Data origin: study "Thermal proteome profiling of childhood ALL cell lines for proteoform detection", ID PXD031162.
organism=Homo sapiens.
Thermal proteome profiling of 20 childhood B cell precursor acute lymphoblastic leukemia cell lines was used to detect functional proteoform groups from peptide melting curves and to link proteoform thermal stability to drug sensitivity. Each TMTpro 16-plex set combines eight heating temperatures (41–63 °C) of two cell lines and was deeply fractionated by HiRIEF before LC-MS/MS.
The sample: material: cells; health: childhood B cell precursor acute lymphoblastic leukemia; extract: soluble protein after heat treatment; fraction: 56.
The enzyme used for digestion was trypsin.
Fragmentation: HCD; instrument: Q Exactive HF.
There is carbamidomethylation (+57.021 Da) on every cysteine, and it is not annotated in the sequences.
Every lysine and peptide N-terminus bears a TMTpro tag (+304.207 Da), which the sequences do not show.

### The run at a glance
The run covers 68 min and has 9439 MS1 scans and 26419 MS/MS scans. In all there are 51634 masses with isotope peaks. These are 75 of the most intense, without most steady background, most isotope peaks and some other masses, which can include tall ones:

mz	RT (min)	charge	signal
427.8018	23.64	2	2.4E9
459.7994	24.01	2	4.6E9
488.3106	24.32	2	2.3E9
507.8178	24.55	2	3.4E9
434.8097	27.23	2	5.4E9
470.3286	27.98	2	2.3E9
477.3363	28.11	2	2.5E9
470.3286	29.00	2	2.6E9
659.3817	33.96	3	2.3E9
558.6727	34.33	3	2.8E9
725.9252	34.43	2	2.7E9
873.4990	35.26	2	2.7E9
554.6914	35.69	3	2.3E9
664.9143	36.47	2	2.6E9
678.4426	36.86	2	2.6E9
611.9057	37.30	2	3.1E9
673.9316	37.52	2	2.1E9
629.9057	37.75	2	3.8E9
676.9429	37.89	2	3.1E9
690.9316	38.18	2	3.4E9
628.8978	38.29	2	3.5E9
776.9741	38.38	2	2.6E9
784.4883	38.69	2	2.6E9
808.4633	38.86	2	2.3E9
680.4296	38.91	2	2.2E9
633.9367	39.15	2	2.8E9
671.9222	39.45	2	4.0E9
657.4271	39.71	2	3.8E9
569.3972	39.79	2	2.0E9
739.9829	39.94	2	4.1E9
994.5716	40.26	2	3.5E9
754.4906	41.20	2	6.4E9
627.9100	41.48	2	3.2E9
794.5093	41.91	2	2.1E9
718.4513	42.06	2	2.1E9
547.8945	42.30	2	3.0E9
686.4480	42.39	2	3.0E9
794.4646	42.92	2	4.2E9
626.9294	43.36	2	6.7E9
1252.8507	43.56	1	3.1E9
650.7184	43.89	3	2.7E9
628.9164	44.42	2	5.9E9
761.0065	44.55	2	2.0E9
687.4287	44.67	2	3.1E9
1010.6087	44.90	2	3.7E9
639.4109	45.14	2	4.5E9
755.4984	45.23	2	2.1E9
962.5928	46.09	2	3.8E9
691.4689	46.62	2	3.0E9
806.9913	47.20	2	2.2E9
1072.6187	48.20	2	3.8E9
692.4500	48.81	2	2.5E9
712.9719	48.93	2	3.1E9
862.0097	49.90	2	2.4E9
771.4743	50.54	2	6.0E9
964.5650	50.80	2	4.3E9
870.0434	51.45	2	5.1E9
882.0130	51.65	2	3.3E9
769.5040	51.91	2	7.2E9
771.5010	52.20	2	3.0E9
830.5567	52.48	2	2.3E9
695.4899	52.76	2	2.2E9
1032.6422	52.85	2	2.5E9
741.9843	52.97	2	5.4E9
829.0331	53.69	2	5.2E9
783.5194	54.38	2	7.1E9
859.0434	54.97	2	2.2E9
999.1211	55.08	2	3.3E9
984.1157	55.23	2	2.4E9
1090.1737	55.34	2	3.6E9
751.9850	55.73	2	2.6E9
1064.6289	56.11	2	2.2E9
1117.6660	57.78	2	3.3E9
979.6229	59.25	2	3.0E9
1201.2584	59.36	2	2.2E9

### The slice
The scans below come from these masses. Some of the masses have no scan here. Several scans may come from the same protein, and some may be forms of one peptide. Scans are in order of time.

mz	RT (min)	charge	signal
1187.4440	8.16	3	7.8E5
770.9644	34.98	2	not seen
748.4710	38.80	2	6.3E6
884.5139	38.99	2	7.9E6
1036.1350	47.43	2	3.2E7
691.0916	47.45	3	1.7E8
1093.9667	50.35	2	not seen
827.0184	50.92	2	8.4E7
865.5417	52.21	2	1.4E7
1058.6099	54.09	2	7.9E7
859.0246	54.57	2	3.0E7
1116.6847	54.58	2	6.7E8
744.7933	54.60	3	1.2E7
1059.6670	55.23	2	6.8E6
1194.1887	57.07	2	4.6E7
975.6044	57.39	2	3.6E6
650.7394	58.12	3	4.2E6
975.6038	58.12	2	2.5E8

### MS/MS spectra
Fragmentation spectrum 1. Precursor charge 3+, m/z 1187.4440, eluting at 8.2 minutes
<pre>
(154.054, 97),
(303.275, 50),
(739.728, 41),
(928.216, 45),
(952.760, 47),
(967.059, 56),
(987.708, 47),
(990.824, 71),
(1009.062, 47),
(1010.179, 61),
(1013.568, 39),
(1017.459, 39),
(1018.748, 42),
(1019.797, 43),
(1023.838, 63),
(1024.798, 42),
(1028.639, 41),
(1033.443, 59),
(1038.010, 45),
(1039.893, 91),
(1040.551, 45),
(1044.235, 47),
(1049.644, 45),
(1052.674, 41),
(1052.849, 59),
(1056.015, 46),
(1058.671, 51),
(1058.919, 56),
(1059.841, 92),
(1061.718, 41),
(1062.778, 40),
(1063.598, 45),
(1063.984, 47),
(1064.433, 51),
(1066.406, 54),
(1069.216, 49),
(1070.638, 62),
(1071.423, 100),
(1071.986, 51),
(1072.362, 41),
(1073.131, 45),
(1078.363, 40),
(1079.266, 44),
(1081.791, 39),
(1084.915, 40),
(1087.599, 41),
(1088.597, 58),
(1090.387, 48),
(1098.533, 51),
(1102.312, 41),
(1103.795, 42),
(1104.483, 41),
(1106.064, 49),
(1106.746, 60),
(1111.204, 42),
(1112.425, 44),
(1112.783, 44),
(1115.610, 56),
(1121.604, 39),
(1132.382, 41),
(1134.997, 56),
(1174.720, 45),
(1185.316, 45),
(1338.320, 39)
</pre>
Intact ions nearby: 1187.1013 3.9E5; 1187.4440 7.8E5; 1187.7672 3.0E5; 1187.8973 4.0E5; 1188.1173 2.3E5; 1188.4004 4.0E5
Sequence: unknown

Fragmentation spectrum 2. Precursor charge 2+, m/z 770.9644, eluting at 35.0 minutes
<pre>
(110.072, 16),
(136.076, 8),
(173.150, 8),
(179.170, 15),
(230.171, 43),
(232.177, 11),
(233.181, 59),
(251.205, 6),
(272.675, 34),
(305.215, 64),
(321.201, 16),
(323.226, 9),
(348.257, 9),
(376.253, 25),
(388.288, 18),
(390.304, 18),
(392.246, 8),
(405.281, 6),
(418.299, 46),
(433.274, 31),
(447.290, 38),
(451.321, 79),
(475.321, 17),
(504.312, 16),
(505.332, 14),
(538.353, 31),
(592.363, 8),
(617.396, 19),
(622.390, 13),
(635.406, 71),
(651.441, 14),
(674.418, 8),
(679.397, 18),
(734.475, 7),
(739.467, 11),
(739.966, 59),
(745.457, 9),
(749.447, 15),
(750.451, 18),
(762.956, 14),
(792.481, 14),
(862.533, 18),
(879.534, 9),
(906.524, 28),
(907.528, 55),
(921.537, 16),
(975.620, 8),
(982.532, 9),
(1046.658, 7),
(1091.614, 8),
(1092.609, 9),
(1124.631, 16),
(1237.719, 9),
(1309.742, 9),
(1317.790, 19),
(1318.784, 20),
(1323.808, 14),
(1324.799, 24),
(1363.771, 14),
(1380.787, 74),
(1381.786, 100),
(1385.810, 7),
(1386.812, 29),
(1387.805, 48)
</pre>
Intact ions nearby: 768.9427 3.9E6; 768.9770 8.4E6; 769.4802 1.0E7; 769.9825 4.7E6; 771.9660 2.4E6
Sequence: LSSSLNPSK - near certain, 99%
From: Serine/threonine-protein kinase ATR (ATR, Q13535)
Labelled peaks:
y1: 451.321
y3: 635.406
tag ion: 305.215
b1: 418.299
y2: 538.353
b6: 906.524
y3-H2O: 617.396
y5: 862.533
b4: 679.397
a1: 390.304
y4: 749.447
b2: 505.332
b5: 792.481
b3: 592.363

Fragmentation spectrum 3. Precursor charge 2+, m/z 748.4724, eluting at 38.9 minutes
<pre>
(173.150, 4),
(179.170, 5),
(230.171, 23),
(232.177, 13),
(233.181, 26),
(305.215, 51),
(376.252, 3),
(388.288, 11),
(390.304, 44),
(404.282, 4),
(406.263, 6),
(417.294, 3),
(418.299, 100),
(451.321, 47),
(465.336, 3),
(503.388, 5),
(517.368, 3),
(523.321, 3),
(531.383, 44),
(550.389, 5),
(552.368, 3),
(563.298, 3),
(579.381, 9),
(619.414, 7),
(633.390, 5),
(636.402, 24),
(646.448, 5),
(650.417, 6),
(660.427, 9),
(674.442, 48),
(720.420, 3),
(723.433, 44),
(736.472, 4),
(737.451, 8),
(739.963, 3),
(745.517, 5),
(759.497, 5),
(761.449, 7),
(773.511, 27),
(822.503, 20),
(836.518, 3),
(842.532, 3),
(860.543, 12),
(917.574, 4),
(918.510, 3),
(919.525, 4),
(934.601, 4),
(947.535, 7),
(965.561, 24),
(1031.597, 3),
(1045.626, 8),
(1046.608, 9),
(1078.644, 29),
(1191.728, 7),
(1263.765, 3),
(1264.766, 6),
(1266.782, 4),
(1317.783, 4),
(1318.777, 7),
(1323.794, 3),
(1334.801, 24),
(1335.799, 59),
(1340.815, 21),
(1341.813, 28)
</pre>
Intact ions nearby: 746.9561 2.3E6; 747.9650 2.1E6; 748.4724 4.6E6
Sequence: IIE[Methyl]VSGQK - very likely, 90%
From: Ras-related protein Rab-14 (RAB14, P61106)
Labelled peaks:
b1: 418.299
tag ion: 305.215
b3: 674.442
y1: 451.321
b2: 531.383
y4: 723.433
a1: 390.304
y7: 1078.644
b4: 773.511
y3: 636.402
y6: 965.561
y5: 822.503
b5: 860.543
y2: 579.381
b7: 1045.626
a4: 745.517
a3: 646.448
a2: 503.388
p-NH3 2+: 739.963
b5-H2O: 842.532

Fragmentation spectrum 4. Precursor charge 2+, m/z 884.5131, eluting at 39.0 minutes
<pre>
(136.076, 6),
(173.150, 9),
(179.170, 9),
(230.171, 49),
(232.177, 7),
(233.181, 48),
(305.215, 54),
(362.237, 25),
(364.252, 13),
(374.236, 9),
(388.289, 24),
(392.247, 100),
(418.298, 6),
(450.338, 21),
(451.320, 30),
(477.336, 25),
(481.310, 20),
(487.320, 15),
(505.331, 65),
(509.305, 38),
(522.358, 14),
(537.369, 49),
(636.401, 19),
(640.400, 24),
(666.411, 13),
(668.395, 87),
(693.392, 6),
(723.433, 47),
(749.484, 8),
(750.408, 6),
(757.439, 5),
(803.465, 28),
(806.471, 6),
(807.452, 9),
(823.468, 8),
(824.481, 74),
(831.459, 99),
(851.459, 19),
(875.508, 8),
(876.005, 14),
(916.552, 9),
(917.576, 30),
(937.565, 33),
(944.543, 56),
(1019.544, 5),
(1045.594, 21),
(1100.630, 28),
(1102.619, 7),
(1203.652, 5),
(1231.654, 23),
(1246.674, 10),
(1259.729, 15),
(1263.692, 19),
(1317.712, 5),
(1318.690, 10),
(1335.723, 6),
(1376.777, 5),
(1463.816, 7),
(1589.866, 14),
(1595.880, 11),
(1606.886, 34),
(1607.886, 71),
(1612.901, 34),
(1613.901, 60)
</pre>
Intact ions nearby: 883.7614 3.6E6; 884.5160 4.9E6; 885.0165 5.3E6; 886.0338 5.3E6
Sequence: GFPSGTPALNAK - very likely, 90%
From: Serine/threonine-protein kinase PAK 2 (PAK2, Q13177)
Labelled peaks:
y2-NH3: 505.331
tag ion: 305.215
b2: 509.305
y1: 451.320
y6: 917.576
b1: 362.237
a2: 481.310
y3: 636.401
b6: 851.459
y10: 1259.729
y2: 522.358
p-NH3 2+: 876.005
b10: 1246.674
a6: 823.468
y4: 749.484
p-H2O 2+: 875.508
b5: 750.408
b4: 693.392
b8: 1019.544
b11: 1317.712

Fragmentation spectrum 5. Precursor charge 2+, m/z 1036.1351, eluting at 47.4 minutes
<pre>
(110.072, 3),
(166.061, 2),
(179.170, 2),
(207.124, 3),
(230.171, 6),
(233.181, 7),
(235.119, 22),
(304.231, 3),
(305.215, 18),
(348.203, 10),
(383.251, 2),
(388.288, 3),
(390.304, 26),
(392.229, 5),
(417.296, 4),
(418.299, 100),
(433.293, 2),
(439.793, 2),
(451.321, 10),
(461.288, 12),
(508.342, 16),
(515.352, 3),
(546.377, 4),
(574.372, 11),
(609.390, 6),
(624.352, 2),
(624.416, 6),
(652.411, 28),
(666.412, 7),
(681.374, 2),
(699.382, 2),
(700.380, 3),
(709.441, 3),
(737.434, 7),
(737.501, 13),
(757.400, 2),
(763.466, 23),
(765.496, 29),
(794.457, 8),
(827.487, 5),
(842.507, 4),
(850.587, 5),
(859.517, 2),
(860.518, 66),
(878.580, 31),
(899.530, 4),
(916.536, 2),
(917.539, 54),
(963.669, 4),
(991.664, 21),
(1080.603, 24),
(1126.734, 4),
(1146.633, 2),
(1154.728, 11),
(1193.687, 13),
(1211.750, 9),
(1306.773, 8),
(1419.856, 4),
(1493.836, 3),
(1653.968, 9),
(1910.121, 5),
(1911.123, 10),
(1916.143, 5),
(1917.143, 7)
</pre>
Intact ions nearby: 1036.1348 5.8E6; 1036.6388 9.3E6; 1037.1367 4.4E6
Sequence: LPHLLLYGPPGTGK - near certain, 99%
From: Replication factor C subunit 5 (RFC5, P40937)
Labelled peaks:
b1: 418.299
y6: 860.518
y7: 917.539
b5: 878.580
b4: 765.496
b3: 652.411
a1: 390.304
y8: 1080.603
y5: 763.466
int(PH): 235.119
b6: 991.664
tag ion: 305.215
y2: 508.342
y9: 1193.687
a4: 737.501
int(PHLL): 461.288
b7: 1154.728
int(PHLLL): 574.372
y1: 451.321
int(PHL): 348.203
y13: 1653.968
b8: 1211.750
y10: 1306.773
y4: 666.412
int(PHLLLY): 737.434
a3: 624.416
y3: 609.390
a5: 850.587
y13 2+: 827.487
a6: 963.669
a7: 1126.734
y6-H2O: 842.507
y7-H2O: 899.530
y11: 1419.856
b2: 515.352
immonium H: 110.072
int(PH-CO): 207.124

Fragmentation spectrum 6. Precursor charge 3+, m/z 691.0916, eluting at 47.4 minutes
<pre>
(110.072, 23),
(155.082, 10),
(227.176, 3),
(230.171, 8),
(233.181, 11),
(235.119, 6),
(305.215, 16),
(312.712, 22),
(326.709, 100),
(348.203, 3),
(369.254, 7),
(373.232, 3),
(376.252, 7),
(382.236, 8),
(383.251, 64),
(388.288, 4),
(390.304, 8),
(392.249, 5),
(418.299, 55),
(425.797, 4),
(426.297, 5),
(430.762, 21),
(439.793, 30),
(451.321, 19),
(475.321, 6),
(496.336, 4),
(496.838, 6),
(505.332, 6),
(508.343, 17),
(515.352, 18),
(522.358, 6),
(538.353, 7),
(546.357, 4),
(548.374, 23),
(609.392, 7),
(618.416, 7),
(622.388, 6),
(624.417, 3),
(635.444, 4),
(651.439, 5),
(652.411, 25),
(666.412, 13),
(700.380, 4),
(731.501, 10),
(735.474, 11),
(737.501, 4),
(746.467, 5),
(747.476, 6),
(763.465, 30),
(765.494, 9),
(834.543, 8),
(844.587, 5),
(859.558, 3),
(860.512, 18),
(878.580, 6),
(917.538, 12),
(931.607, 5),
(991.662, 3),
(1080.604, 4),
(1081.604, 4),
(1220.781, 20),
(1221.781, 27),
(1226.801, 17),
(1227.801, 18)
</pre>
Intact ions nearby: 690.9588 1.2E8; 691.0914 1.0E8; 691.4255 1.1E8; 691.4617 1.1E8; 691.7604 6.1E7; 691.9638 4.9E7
Same neutral mass as scan 5, in a different charge state and at about the same time. Recurring here: that scan's y1, y2, y3, y4, y5, y6, y7 and y8.
Sequence: LPHLLLYGPPGTGK - near certain, 99%
From: Replication factor C subunit 5 (RFC5, P40937)
Labelled peaks:
b3 2+: 326.709
b4 2+: 383.251
b1: 418.299
y5: 763.465
b5 2+: 439.793
b3: 652.411
immonium H: 110.072
y6 2+: 430.762
y1: 451.321
y6: 860.512
b2: 515.352
y2: 508.343
tag ion: 305.215
y4: 666.412
y7: 917.538
int(GP): 155.082
b4: 765.494
a1: 390.304
y5 2+: 382.236
y3: 609.392
b5: 878.580
int(PH): 235.119
y8 isotope: 1081.604
y8: 1080.604
a4: 737.501
b6 2+: 496.336
int(LL): 227.176
y5-H2O 2+: 373.232
b6: 991.662
int(PHL): 348.203
a3: 624.417

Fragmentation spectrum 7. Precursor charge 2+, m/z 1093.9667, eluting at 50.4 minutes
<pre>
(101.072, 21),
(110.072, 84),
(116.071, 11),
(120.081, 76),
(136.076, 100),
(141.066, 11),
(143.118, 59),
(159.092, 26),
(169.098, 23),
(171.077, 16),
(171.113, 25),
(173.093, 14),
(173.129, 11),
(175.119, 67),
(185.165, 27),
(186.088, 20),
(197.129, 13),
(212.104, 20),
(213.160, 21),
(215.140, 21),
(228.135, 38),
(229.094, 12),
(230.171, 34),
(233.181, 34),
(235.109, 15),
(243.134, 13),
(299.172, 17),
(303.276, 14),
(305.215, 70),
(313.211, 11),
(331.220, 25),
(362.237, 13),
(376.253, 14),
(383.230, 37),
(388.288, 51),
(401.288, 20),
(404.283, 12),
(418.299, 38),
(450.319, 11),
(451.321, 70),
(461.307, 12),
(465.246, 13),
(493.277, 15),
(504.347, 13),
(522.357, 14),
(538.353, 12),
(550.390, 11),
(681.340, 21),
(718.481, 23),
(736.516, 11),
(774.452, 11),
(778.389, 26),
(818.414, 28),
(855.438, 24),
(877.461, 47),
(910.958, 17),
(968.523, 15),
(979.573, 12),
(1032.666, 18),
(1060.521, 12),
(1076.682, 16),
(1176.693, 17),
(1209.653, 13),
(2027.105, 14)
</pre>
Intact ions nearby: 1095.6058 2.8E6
Sequence: unassigned

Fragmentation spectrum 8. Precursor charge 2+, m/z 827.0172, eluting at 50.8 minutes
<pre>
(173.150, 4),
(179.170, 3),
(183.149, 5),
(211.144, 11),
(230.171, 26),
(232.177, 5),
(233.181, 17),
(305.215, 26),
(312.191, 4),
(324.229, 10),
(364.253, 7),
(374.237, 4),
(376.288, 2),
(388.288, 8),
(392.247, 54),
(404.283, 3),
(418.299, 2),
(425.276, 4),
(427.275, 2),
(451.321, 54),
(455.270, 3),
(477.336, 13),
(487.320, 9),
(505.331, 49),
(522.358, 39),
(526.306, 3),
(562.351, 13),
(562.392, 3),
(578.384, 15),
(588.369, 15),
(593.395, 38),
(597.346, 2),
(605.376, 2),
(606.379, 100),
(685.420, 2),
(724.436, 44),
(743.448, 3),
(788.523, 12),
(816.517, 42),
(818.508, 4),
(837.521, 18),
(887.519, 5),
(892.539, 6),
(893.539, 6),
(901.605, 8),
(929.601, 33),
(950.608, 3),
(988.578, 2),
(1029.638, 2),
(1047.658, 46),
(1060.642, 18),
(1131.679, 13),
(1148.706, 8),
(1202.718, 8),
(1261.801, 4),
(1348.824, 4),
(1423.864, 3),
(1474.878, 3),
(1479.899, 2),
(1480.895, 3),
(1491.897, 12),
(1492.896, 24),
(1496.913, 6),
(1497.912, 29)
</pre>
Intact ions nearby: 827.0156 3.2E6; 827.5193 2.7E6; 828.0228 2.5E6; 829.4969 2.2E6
Sequence: SLTPLIMAAK - near certain, 99%
From: Serine/threonine-protein kinase PAK 2 (PAK2, Q13177)
Labelled peaks:
b3: 606.379
b1: 392.247
y1: 451.321
b2: 505.331
y7: 1047.658
y4: 724.436
b5: 816.517
y2: 522.358
y3: 593.395
b6: 929.601
tag ion: 305.215
y5: 837.521
b7: 1060.642
b3-H2O: 588.369
a3: 578.384
b8: 1131.679
a2: 477.336
a5: 788.523
int(PL): 211.144
int(PLI): 324.229
b2-H2O: 487.320
y8: 1148.706
a6: 901.605
b9: 1202.718
a1: 364.253
int(PL-CO): 183.149
p-NH3 2+: 818.508
int(LTPL): 425.276
int(LTP): 312.191
y9: 1261.801
int(PLIM): 455.270
int(PLIMA): 526.306
y6: 950.608
int(PLIMAA): 597.346
b4-H2O: 685.420

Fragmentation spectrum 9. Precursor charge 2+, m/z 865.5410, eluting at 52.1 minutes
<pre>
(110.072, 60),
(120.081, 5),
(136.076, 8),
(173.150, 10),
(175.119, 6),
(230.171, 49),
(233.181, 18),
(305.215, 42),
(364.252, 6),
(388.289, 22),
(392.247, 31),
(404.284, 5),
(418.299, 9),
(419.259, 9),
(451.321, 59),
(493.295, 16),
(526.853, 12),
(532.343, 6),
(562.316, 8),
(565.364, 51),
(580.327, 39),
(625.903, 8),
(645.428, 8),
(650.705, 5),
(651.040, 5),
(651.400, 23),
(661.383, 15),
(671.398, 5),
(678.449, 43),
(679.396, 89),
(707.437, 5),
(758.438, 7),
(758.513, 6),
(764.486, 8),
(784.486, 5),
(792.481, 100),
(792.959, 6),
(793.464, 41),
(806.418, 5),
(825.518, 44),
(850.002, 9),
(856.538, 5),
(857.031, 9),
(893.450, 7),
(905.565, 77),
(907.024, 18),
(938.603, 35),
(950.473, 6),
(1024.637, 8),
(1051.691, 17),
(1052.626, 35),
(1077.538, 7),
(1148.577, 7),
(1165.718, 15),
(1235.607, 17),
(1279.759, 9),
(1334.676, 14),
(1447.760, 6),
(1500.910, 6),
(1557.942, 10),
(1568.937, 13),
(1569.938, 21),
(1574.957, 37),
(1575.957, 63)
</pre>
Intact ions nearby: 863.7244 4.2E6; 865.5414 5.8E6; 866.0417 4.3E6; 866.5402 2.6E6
Sequence: STSVILFLNK - near certain, 99%
From: Guanine nucleotide-binding protein subunit alpha-15 (GNA15, P30679)
Labelled peaks:
b5: 792.481
b4: 679.396
b6: 905.565
y1: 451.321
y2: 565.364
y4: 825.518
y3: 678.449
tag ion: 305.215
b3: 580.327
b7: 1052.626
y5: 938.603
b1: 392.247
a4: 651.400
y6: 1051.691
b2: 493.295
b4-H2O: 661.383
b8: 1165.718
p-NH3 2+: 857.031
b9: 1279.759
a5: 764.486
b3-H2O: 562.316
a7: 1024.637
a1: 364.252
immonium F: 120.081
p-H2O 2+: 856.538

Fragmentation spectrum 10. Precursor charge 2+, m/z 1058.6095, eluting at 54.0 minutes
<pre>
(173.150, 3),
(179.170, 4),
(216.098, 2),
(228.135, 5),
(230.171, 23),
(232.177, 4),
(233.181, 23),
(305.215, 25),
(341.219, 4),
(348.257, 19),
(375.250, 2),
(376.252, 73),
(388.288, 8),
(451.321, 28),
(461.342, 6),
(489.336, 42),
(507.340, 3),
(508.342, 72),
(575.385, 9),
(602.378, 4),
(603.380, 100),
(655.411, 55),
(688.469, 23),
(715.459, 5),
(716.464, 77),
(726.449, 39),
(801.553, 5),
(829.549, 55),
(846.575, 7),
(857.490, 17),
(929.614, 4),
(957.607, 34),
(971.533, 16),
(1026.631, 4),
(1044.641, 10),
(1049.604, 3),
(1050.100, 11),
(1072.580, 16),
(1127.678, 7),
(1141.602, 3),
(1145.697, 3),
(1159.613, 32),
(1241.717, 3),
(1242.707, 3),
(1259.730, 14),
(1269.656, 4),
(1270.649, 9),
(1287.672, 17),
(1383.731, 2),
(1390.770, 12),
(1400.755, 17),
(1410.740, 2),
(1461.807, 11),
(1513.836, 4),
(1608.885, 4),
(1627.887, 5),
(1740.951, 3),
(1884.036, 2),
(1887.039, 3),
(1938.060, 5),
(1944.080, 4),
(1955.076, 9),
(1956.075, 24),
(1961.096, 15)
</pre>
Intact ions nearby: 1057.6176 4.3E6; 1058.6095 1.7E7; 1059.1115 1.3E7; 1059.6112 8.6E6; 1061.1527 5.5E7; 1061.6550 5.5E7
Sequence: ALNILQSTNMAFGK - near certain, 99%
From: Replication factor C subunit 5 (RFC5, P40937)
Labelled peaks:
b3: 603.380
b4: 716.464
b1: 376.252
y2: 508.342
y3: 655.411
b5: 829.549
b2: 489.336
y4: 726.449
b6: 957.607
y8: 1159.613
y1: 451.321
tag ion: 305.215
a4: 688.469
a1: 348.257
y10: 1400.755
y5: 857.490
y9: 1287.672
y6: 971.533
y7: 1072.580
b9: 1259.730
b10: 1390.770
p-NH3 2+: 1050.100
b11: 1461.807
b7: 1044.641
y9-NH3: 1270.649
a3: 575.385
b8-H2O: 1127.678
a2: 461.342
a5: 801.553
int(LN): 228.135
y12: 1627.887
b7-H2O: 1026.631
y9-H2O: 1269.656
a6: 929.614
b12: 1608.885
y11: 1513.836
int(LNI): 341.219
b8: 1145.697
y8-H2O: 1141.602
p-H2O 2+: 1049.604
b9-NH3: 1242.707
b9-H2O: 1241.717
int(QS): 216.098
y10-NH3: 1383.731

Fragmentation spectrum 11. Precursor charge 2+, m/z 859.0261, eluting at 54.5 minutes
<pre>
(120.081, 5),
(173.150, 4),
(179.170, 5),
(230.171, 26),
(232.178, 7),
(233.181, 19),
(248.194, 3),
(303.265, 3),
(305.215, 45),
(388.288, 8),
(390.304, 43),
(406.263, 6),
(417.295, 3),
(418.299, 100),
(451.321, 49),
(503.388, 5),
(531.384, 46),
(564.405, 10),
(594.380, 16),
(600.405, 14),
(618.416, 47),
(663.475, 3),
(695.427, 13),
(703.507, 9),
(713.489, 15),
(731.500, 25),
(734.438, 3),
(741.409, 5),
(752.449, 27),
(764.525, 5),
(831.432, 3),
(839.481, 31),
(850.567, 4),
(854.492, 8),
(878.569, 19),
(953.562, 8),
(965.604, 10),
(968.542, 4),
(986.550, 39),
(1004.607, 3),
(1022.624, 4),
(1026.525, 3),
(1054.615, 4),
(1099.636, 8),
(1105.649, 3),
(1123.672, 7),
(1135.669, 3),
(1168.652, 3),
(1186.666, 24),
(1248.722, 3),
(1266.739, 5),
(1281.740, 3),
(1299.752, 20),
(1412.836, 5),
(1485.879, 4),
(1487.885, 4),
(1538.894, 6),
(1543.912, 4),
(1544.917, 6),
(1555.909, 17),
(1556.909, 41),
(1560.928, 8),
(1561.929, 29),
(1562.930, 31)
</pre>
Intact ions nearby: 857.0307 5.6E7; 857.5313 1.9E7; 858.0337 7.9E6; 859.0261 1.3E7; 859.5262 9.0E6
Sequence: IISIFSGTE[Methyl]K - very likely, 90%
From: Serine/threonine-protein kinase PAK 2 (PAK2, Q13177)
Labelled peaks:
b1: 418.299
y1: 451.321
b3: 618.416
b2: 531.384
tag ion: 305.215
a1: 390.304
y6: 986.550
y5: 839.481
y4: 752.449
b4: 731.500
y8: 1186.666
y9: 1299.752
b5: 878.569
y2: 594.380
b4-H2O: 713.489
b3-H2O: 600.405
y3: 695.427
b6: 965.604
a4: 703.507
y7: 1099.636
b8: 1123.672
b9: 1266.739
a2: 503.388
immonium F: 120.081
b7: 1022.624
y6-H2O: 968.542
b9-H2O: 1248.722
y8-H2O: 1168.652
y9-H2O: 1281.740
b7-H2O: 1004.607
y4-H2O: 734.438

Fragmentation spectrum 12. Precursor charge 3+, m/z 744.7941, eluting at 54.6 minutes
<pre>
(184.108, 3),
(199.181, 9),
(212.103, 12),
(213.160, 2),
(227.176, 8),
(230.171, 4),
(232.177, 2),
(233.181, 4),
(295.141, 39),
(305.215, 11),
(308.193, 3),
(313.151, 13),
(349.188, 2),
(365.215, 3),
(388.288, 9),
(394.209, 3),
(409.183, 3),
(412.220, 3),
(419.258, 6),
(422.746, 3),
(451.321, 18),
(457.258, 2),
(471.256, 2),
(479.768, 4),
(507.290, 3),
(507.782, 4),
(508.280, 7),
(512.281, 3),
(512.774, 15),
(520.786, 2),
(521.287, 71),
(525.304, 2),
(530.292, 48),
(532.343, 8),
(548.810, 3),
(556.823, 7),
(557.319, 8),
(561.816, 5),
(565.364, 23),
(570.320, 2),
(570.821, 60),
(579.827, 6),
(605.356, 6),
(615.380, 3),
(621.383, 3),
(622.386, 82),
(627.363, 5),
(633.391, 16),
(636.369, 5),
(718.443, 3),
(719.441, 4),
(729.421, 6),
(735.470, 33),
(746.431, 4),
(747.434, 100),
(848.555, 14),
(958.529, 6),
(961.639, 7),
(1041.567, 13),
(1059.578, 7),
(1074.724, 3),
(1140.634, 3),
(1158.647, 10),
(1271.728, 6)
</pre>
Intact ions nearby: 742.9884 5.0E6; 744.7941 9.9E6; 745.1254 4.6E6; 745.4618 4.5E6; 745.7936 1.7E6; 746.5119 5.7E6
Sequence: NLTNPNTVIILIGNK - near certain, 99%
From: Ras-related protein Rab-14 (RAB14, P61106)
Labelled peaks:
b4: 747.434
y3: 622.386
int(TNP-H2O): 295.141
y4: 735.470
y2: 565.364
y1: 451.321
b3: 633.391
y5: 848.555
b7-H2O: 1041.567
int(TNP): 313.151
int(NP): 212.103
tag ion: 305.215
b8: 1158.647
int(II-CO): 199.181
int(II): 227.176
b2: 532.343
y6: 961.639
b7: 1059.578
y3-NH3: 605.356
b6: 958.529
b4-H2O: 729.421
b9: 1271.728
b1: 419.258
a4: 719.441
b3-H2O: 615.380
y4-NH3: 718.443
y7: 1074.724
int(PNTV): 412.220
b8-H2O: 1140.634
int(NP-CO): 184.108
int(VI): 213.160
int(PNTVI): 525.304

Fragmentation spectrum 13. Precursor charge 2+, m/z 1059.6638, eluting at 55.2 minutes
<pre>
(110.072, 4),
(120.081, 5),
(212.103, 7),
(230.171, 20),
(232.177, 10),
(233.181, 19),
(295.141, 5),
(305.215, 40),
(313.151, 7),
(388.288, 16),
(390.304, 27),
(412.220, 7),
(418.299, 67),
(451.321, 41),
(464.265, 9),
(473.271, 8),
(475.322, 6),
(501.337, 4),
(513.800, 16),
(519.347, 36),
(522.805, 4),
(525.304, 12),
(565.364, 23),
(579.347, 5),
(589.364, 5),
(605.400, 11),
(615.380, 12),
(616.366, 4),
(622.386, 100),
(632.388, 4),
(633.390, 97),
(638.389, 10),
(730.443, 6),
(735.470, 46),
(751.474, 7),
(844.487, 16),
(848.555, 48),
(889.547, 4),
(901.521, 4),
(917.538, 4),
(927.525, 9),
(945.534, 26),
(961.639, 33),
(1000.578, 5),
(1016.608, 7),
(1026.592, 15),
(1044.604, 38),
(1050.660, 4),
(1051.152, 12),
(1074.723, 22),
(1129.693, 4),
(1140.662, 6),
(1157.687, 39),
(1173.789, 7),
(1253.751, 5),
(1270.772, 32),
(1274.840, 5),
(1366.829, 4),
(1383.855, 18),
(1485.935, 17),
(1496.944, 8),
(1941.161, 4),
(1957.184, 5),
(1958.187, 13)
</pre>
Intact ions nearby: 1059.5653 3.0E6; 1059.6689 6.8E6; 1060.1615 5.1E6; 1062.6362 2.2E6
Relative to scan 12, the neutral mass is about 114.05 Da lighter. Shared peaks include scan 12's y1, y2, y3, y4, y5, y6 and y7. Moved by the same mass: scan 12's b2 to 418.299 (b1 here), b3 to 519.347 (b2 here), b4 to 633.390 (b3 here), b6 to 844.487 (b5 here), b7 to 945.534 (b6 here).
Sequence: LTNPNTVIILIGNK - near certain, 99%
From: Ras-related protein Rab-14 (RAB14, P61106)
Labelled peaks:
y3: 622.386
b3: 633.390
b1: 418.299
y5: 848.555
y4: 735.470
y1: 451.321
tag ion: 305.215
b8: 1157.687
b7: 1044.604
b2: 519.347
y6: 961.639
b9: 1270.772
a1: 390.304
b6: 945.534
y2: 565.364
y7: 1074.723
b10: 1383.855
y11: 1485.935
b5: 844.487
b7-H2O: 1026.592
b3-H2O: 615.380
int(PNTVI): 525.304
p-NH3 2+: 1051.152
a3: 605.400
int(PNTVII): 638.389
b6-H2O: 927.525
b11: 1496.944
int(PNTV): 412.220
int(NP): 212.103
y8: 1173.789
a7: 1016.608
int(TNP): 313.151
b4: 730.443
b8-NH3: 1140.662
y9: 1274.840
int(TNP-H2O): 295.141
b9-NH3: 1253.751
b3-NH3: 616.366
a6: 917.538
b10-NH3: 1366.829
p-H2O 2+: 1050.660
b2-H2O: 501.337
a8: 1129.693

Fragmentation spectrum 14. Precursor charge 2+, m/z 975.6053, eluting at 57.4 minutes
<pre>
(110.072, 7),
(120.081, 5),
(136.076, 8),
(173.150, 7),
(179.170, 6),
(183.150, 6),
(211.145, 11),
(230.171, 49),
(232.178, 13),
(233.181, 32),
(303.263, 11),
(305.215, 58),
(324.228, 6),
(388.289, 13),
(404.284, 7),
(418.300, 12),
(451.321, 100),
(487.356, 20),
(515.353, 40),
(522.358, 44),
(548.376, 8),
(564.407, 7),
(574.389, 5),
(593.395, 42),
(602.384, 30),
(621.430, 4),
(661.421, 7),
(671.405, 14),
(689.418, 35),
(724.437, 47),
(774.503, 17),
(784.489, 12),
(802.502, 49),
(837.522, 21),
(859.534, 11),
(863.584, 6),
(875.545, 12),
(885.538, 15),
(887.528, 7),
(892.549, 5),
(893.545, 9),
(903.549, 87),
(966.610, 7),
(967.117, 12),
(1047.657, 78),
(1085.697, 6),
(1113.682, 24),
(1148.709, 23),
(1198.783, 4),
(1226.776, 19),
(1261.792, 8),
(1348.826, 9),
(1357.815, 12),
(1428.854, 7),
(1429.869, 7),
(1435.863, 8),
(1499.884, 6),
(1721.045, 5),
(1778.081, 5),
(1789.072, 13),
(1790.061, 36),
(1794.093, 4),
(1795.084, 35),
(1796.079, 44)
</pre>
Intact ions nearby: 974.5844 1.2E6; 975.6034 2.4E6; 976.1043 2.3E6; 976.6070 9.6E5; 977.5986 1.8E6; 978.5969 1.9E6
Relative to scan 8, the neutral mass is about 297.18 Da heavier. Shared peaks include that scan's y1, y2, y3, y4, y5, y7, y8 and y9. Moved by the same mass: that scan's b1 to 689.418 (b4 here), b2 to 802.502 (b5 here), b3 to 903.549 (b6 here), b5 to 1113.682 (b8 here), b6 to 1226.776 (b9 here).
Sequence: PLSSLTPLIMAAK - near certain, 99%
From: Serine/threonine-protein kinase PAK 2 (PAK2, Q13177)
Labelled peaks:
y1: 451.321
b6: 903.549
y7: 1047.657
tag ion: 305.215
b5: 802.502
y4: 724.437
y2: 522.358
y3: 593.395
b2: 515.353
b4: 689.418
b3: 602.384
b8: 1113.682
y8: 1148.709
y5: 837.522
a2: 487.356
b9: 1226.776
a5: 774.503
b6-H2O: 885.538
b4-H2O: 671.405
b5-H2O: 784.489
b10: 1357.815
int(PL): 211.145
y10: 1348.826
y11: 1435.863
y9: 1261.792
a4: 661.421
b11 isotope: 1429.869
b11: 1428.854
b12: 1499.884
int(PL-CO): 183.150
a8: 1085.697
int(PLI): 324.228
a3: 574.389
a9: 1198.783

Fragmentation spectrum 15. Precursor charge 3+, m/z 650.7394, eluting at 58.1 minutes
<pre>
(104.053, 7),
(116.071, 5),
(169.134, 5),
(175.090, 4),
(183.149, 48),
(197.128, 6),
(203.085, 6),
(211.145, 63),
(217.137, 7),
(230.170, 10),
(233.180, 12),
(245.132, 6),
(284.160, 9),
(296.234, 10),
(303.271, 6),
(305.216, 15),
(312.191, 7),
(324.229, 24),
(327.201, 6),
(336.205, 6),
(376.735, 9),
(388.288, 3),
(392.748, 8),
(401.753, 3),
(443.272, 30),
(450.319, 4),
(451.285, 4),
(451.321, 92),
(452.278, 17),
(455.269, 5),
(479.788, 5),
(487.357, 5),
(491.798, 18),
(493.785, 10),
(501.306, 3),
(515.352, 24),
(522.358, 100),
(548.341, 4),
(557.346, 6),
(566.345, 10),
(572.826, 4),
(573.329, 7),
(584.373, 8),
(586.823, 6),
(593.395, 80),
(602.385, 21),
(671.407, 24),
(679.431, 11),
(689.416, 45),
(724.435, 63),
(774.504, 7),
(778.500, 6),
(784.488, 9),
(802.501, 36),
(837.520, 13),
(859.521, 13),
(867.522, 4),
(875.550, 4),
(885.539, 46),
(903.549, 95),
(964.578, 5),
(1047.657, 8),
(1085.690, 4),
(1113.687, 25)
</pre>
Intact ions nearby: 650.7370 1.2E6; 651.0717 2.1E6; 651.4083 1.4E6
Same neutral mass as scan 14, in a different charge state. Shared peaks include that scan's b6, b8, y1, y2, y3, y4, y5 and y7.
Sequence: PLSSLTPLIMAAK - near certain, 99%
From: Serine/threonine-protein kinase PAK 2 (PAK2, Q13177)
Labelled peaks:
y2: 522.358
b6: 903.549
y1: 451.321
y3: 593.395
int(PL): 211.145
y4: 724.435
int(PL-CO): 183.149
b6-H2O: 885.539
b4: 689.416
b5: 802.501
b8: 1113.687
b4-H2O: 671.407
b2: 515.352
int(PLI): 324.229
b3: 602.385
tag ion: 305.216
y5: 837.520
y8-NH3 2+: 566.345
b5-H2O: 784.488
b3-H2O: 584.373
y7: 1047.657
int(IM-CO): 217.137
a5: 774.504
immonium M: 104.053
int(LTP): 312.191
int(IM): 245.132
int(MA): 203.085
a2: 487.357
int(PLIM): 455.269
int(MA-CO): 175.090
a6: 875.550
a8: 1085.690

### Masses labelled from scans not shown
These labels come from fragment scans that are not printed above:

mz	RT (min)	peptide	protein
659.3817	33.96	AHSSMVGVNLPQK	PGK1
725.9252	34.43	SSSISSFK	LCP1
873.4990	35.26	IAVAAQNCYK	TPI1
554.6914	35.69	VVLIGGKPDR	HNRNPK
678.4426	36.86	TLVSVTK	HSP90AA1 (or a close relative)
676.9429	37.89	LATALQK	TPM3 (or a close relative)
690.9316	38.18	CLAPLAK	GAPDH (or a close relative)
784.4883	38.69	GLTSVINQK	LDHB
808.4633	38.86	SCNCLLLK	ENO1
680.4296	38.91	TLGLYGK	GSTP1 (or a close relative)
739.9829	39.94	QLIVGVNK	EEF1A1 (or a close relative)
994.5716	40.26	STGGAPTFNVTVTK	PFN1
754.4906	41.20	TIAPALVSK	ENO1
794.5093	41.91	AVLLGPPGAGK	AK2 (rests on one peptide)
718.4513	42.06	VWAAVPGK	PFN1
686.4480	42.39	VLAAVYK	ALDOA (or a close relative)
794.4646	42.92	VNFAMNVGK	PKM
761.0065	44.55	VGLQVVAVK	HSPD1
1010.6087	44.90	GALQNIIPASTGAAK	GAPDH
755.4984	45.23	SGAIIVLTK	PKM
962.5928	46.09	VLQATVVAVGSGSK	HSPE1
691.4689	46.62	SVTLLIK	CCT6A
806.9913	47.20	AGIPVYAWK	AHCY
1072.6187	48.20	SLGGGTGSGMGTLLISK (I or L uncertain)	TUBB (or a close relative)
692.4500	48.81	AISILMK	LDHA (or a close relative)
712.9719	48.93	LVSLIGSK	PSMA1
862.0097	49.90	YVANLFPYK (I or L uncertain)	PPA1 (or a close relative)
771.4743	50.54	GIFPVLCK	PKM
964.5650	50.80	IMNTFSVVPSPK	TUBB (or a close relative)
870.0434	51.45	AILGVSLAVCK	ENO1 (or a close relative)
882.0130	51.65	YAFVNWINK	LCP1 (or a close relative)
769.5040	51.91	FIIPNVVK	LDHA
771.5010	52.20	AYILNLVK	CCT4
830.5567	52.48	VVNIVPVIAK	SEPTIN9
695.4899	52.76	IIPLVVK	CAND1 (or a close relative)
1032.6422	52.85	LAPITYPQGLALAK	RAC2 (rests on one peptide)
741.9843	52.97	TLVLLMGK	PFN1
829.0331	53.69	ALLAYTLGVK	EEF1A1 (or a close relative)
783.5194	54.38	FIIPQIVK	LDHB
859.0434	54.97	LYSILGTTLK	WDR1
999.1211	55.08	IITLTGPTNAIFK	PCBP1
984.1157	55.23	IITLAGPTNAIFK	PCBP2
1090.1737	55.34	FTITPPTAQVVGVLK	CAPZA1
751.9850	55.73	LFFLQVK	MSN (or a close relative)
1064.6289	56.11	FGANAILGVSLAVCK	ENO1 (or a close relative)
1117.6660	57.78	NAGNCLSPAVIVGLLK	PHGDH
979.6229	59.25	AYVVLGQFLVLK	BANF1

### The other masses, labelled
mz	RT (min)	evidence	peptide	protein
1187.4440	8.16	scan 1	not assigned	-
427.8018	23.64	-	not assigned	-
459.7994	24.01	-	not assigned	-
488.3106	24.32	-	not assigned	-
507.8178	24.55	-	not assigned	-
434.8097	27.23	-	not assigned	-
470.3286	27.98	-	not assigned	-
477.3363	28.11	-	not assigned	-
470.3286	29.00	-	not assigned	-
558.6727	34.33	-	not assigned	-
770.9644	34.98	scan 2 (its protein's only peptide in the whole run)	LSSSLNPSK	ATR (rests on one peptide)
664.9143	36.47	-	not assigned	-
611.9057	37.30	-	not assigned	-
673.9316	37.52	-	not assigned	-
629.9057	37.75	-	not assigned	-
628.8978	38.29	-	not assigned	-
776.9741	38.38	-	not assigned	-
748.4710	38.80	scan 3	IIE[Methyl]VSGQK	RAB14
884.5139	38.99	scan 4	GFPSGTPALNAK	PAK2
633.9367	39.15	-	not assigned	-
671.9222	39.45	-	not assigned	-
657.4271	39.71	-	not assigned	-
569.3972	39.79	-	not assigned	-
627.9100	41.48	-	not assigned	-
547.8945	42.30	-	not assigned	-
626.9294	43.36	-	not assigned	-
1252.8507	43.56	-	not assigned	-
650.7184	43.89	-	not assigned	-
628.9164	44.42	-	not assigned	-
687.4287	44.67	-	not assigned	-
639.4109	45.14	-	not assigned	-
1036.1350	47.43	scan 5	LPHLLLYGPPGTGK	RFC5
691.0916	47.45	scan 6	LPHLLLYGPPGTGK	RFC5
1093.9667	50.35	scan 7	not assigned	-
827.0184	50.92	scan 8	SLTPLIMAAK	PAK2
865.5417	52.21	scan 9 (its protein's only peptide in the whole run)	STSVILFLNK	GNA15 (rests on one peptide)
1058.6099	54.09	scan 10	ALNILQSTNMAFGK	RFC5
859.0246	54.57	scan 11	IISIFSGTE[Methyl]K	PAK2
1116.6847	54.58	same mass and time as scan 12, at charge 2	NLTNPNTVIILIGNK	RAB14
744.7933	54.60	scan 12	NLTNPNTVIILIGNK	RAB14
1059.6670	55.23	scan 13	LTNPNTVIILIGNK	RAB14
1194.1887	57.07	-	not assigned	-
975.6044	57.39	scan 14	PLSSLTPLIMAAK	PAK2
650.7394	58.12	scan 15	PLSSLTPLIMAAK	PAK2
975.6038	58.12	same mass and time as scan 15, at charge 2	PLSSLTPLIMAAK	PAK2
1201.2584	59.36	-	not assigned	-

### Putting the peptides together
- Scans 3, 12 and 13: 3 peptides of Ras-related protein Rab-14 (RAB14, P61106). These scans cover residues 52-59 and 111-125 of its 215 residues.
- Scans 4, 8, 11, 14 and 15: 4 peptides of Serine/threonine-protein kinase PAK 2 (PAK2, Q13177). These scans cover residues 53-62, 149-160 and 505-517 of its 524 residues.
- Scans 5, 6 and 10: 2 peptides of Replication factor C subunit 5 (RFC5, P40937). These scans cover residues 53-66 and 216-229 of its 340 residues.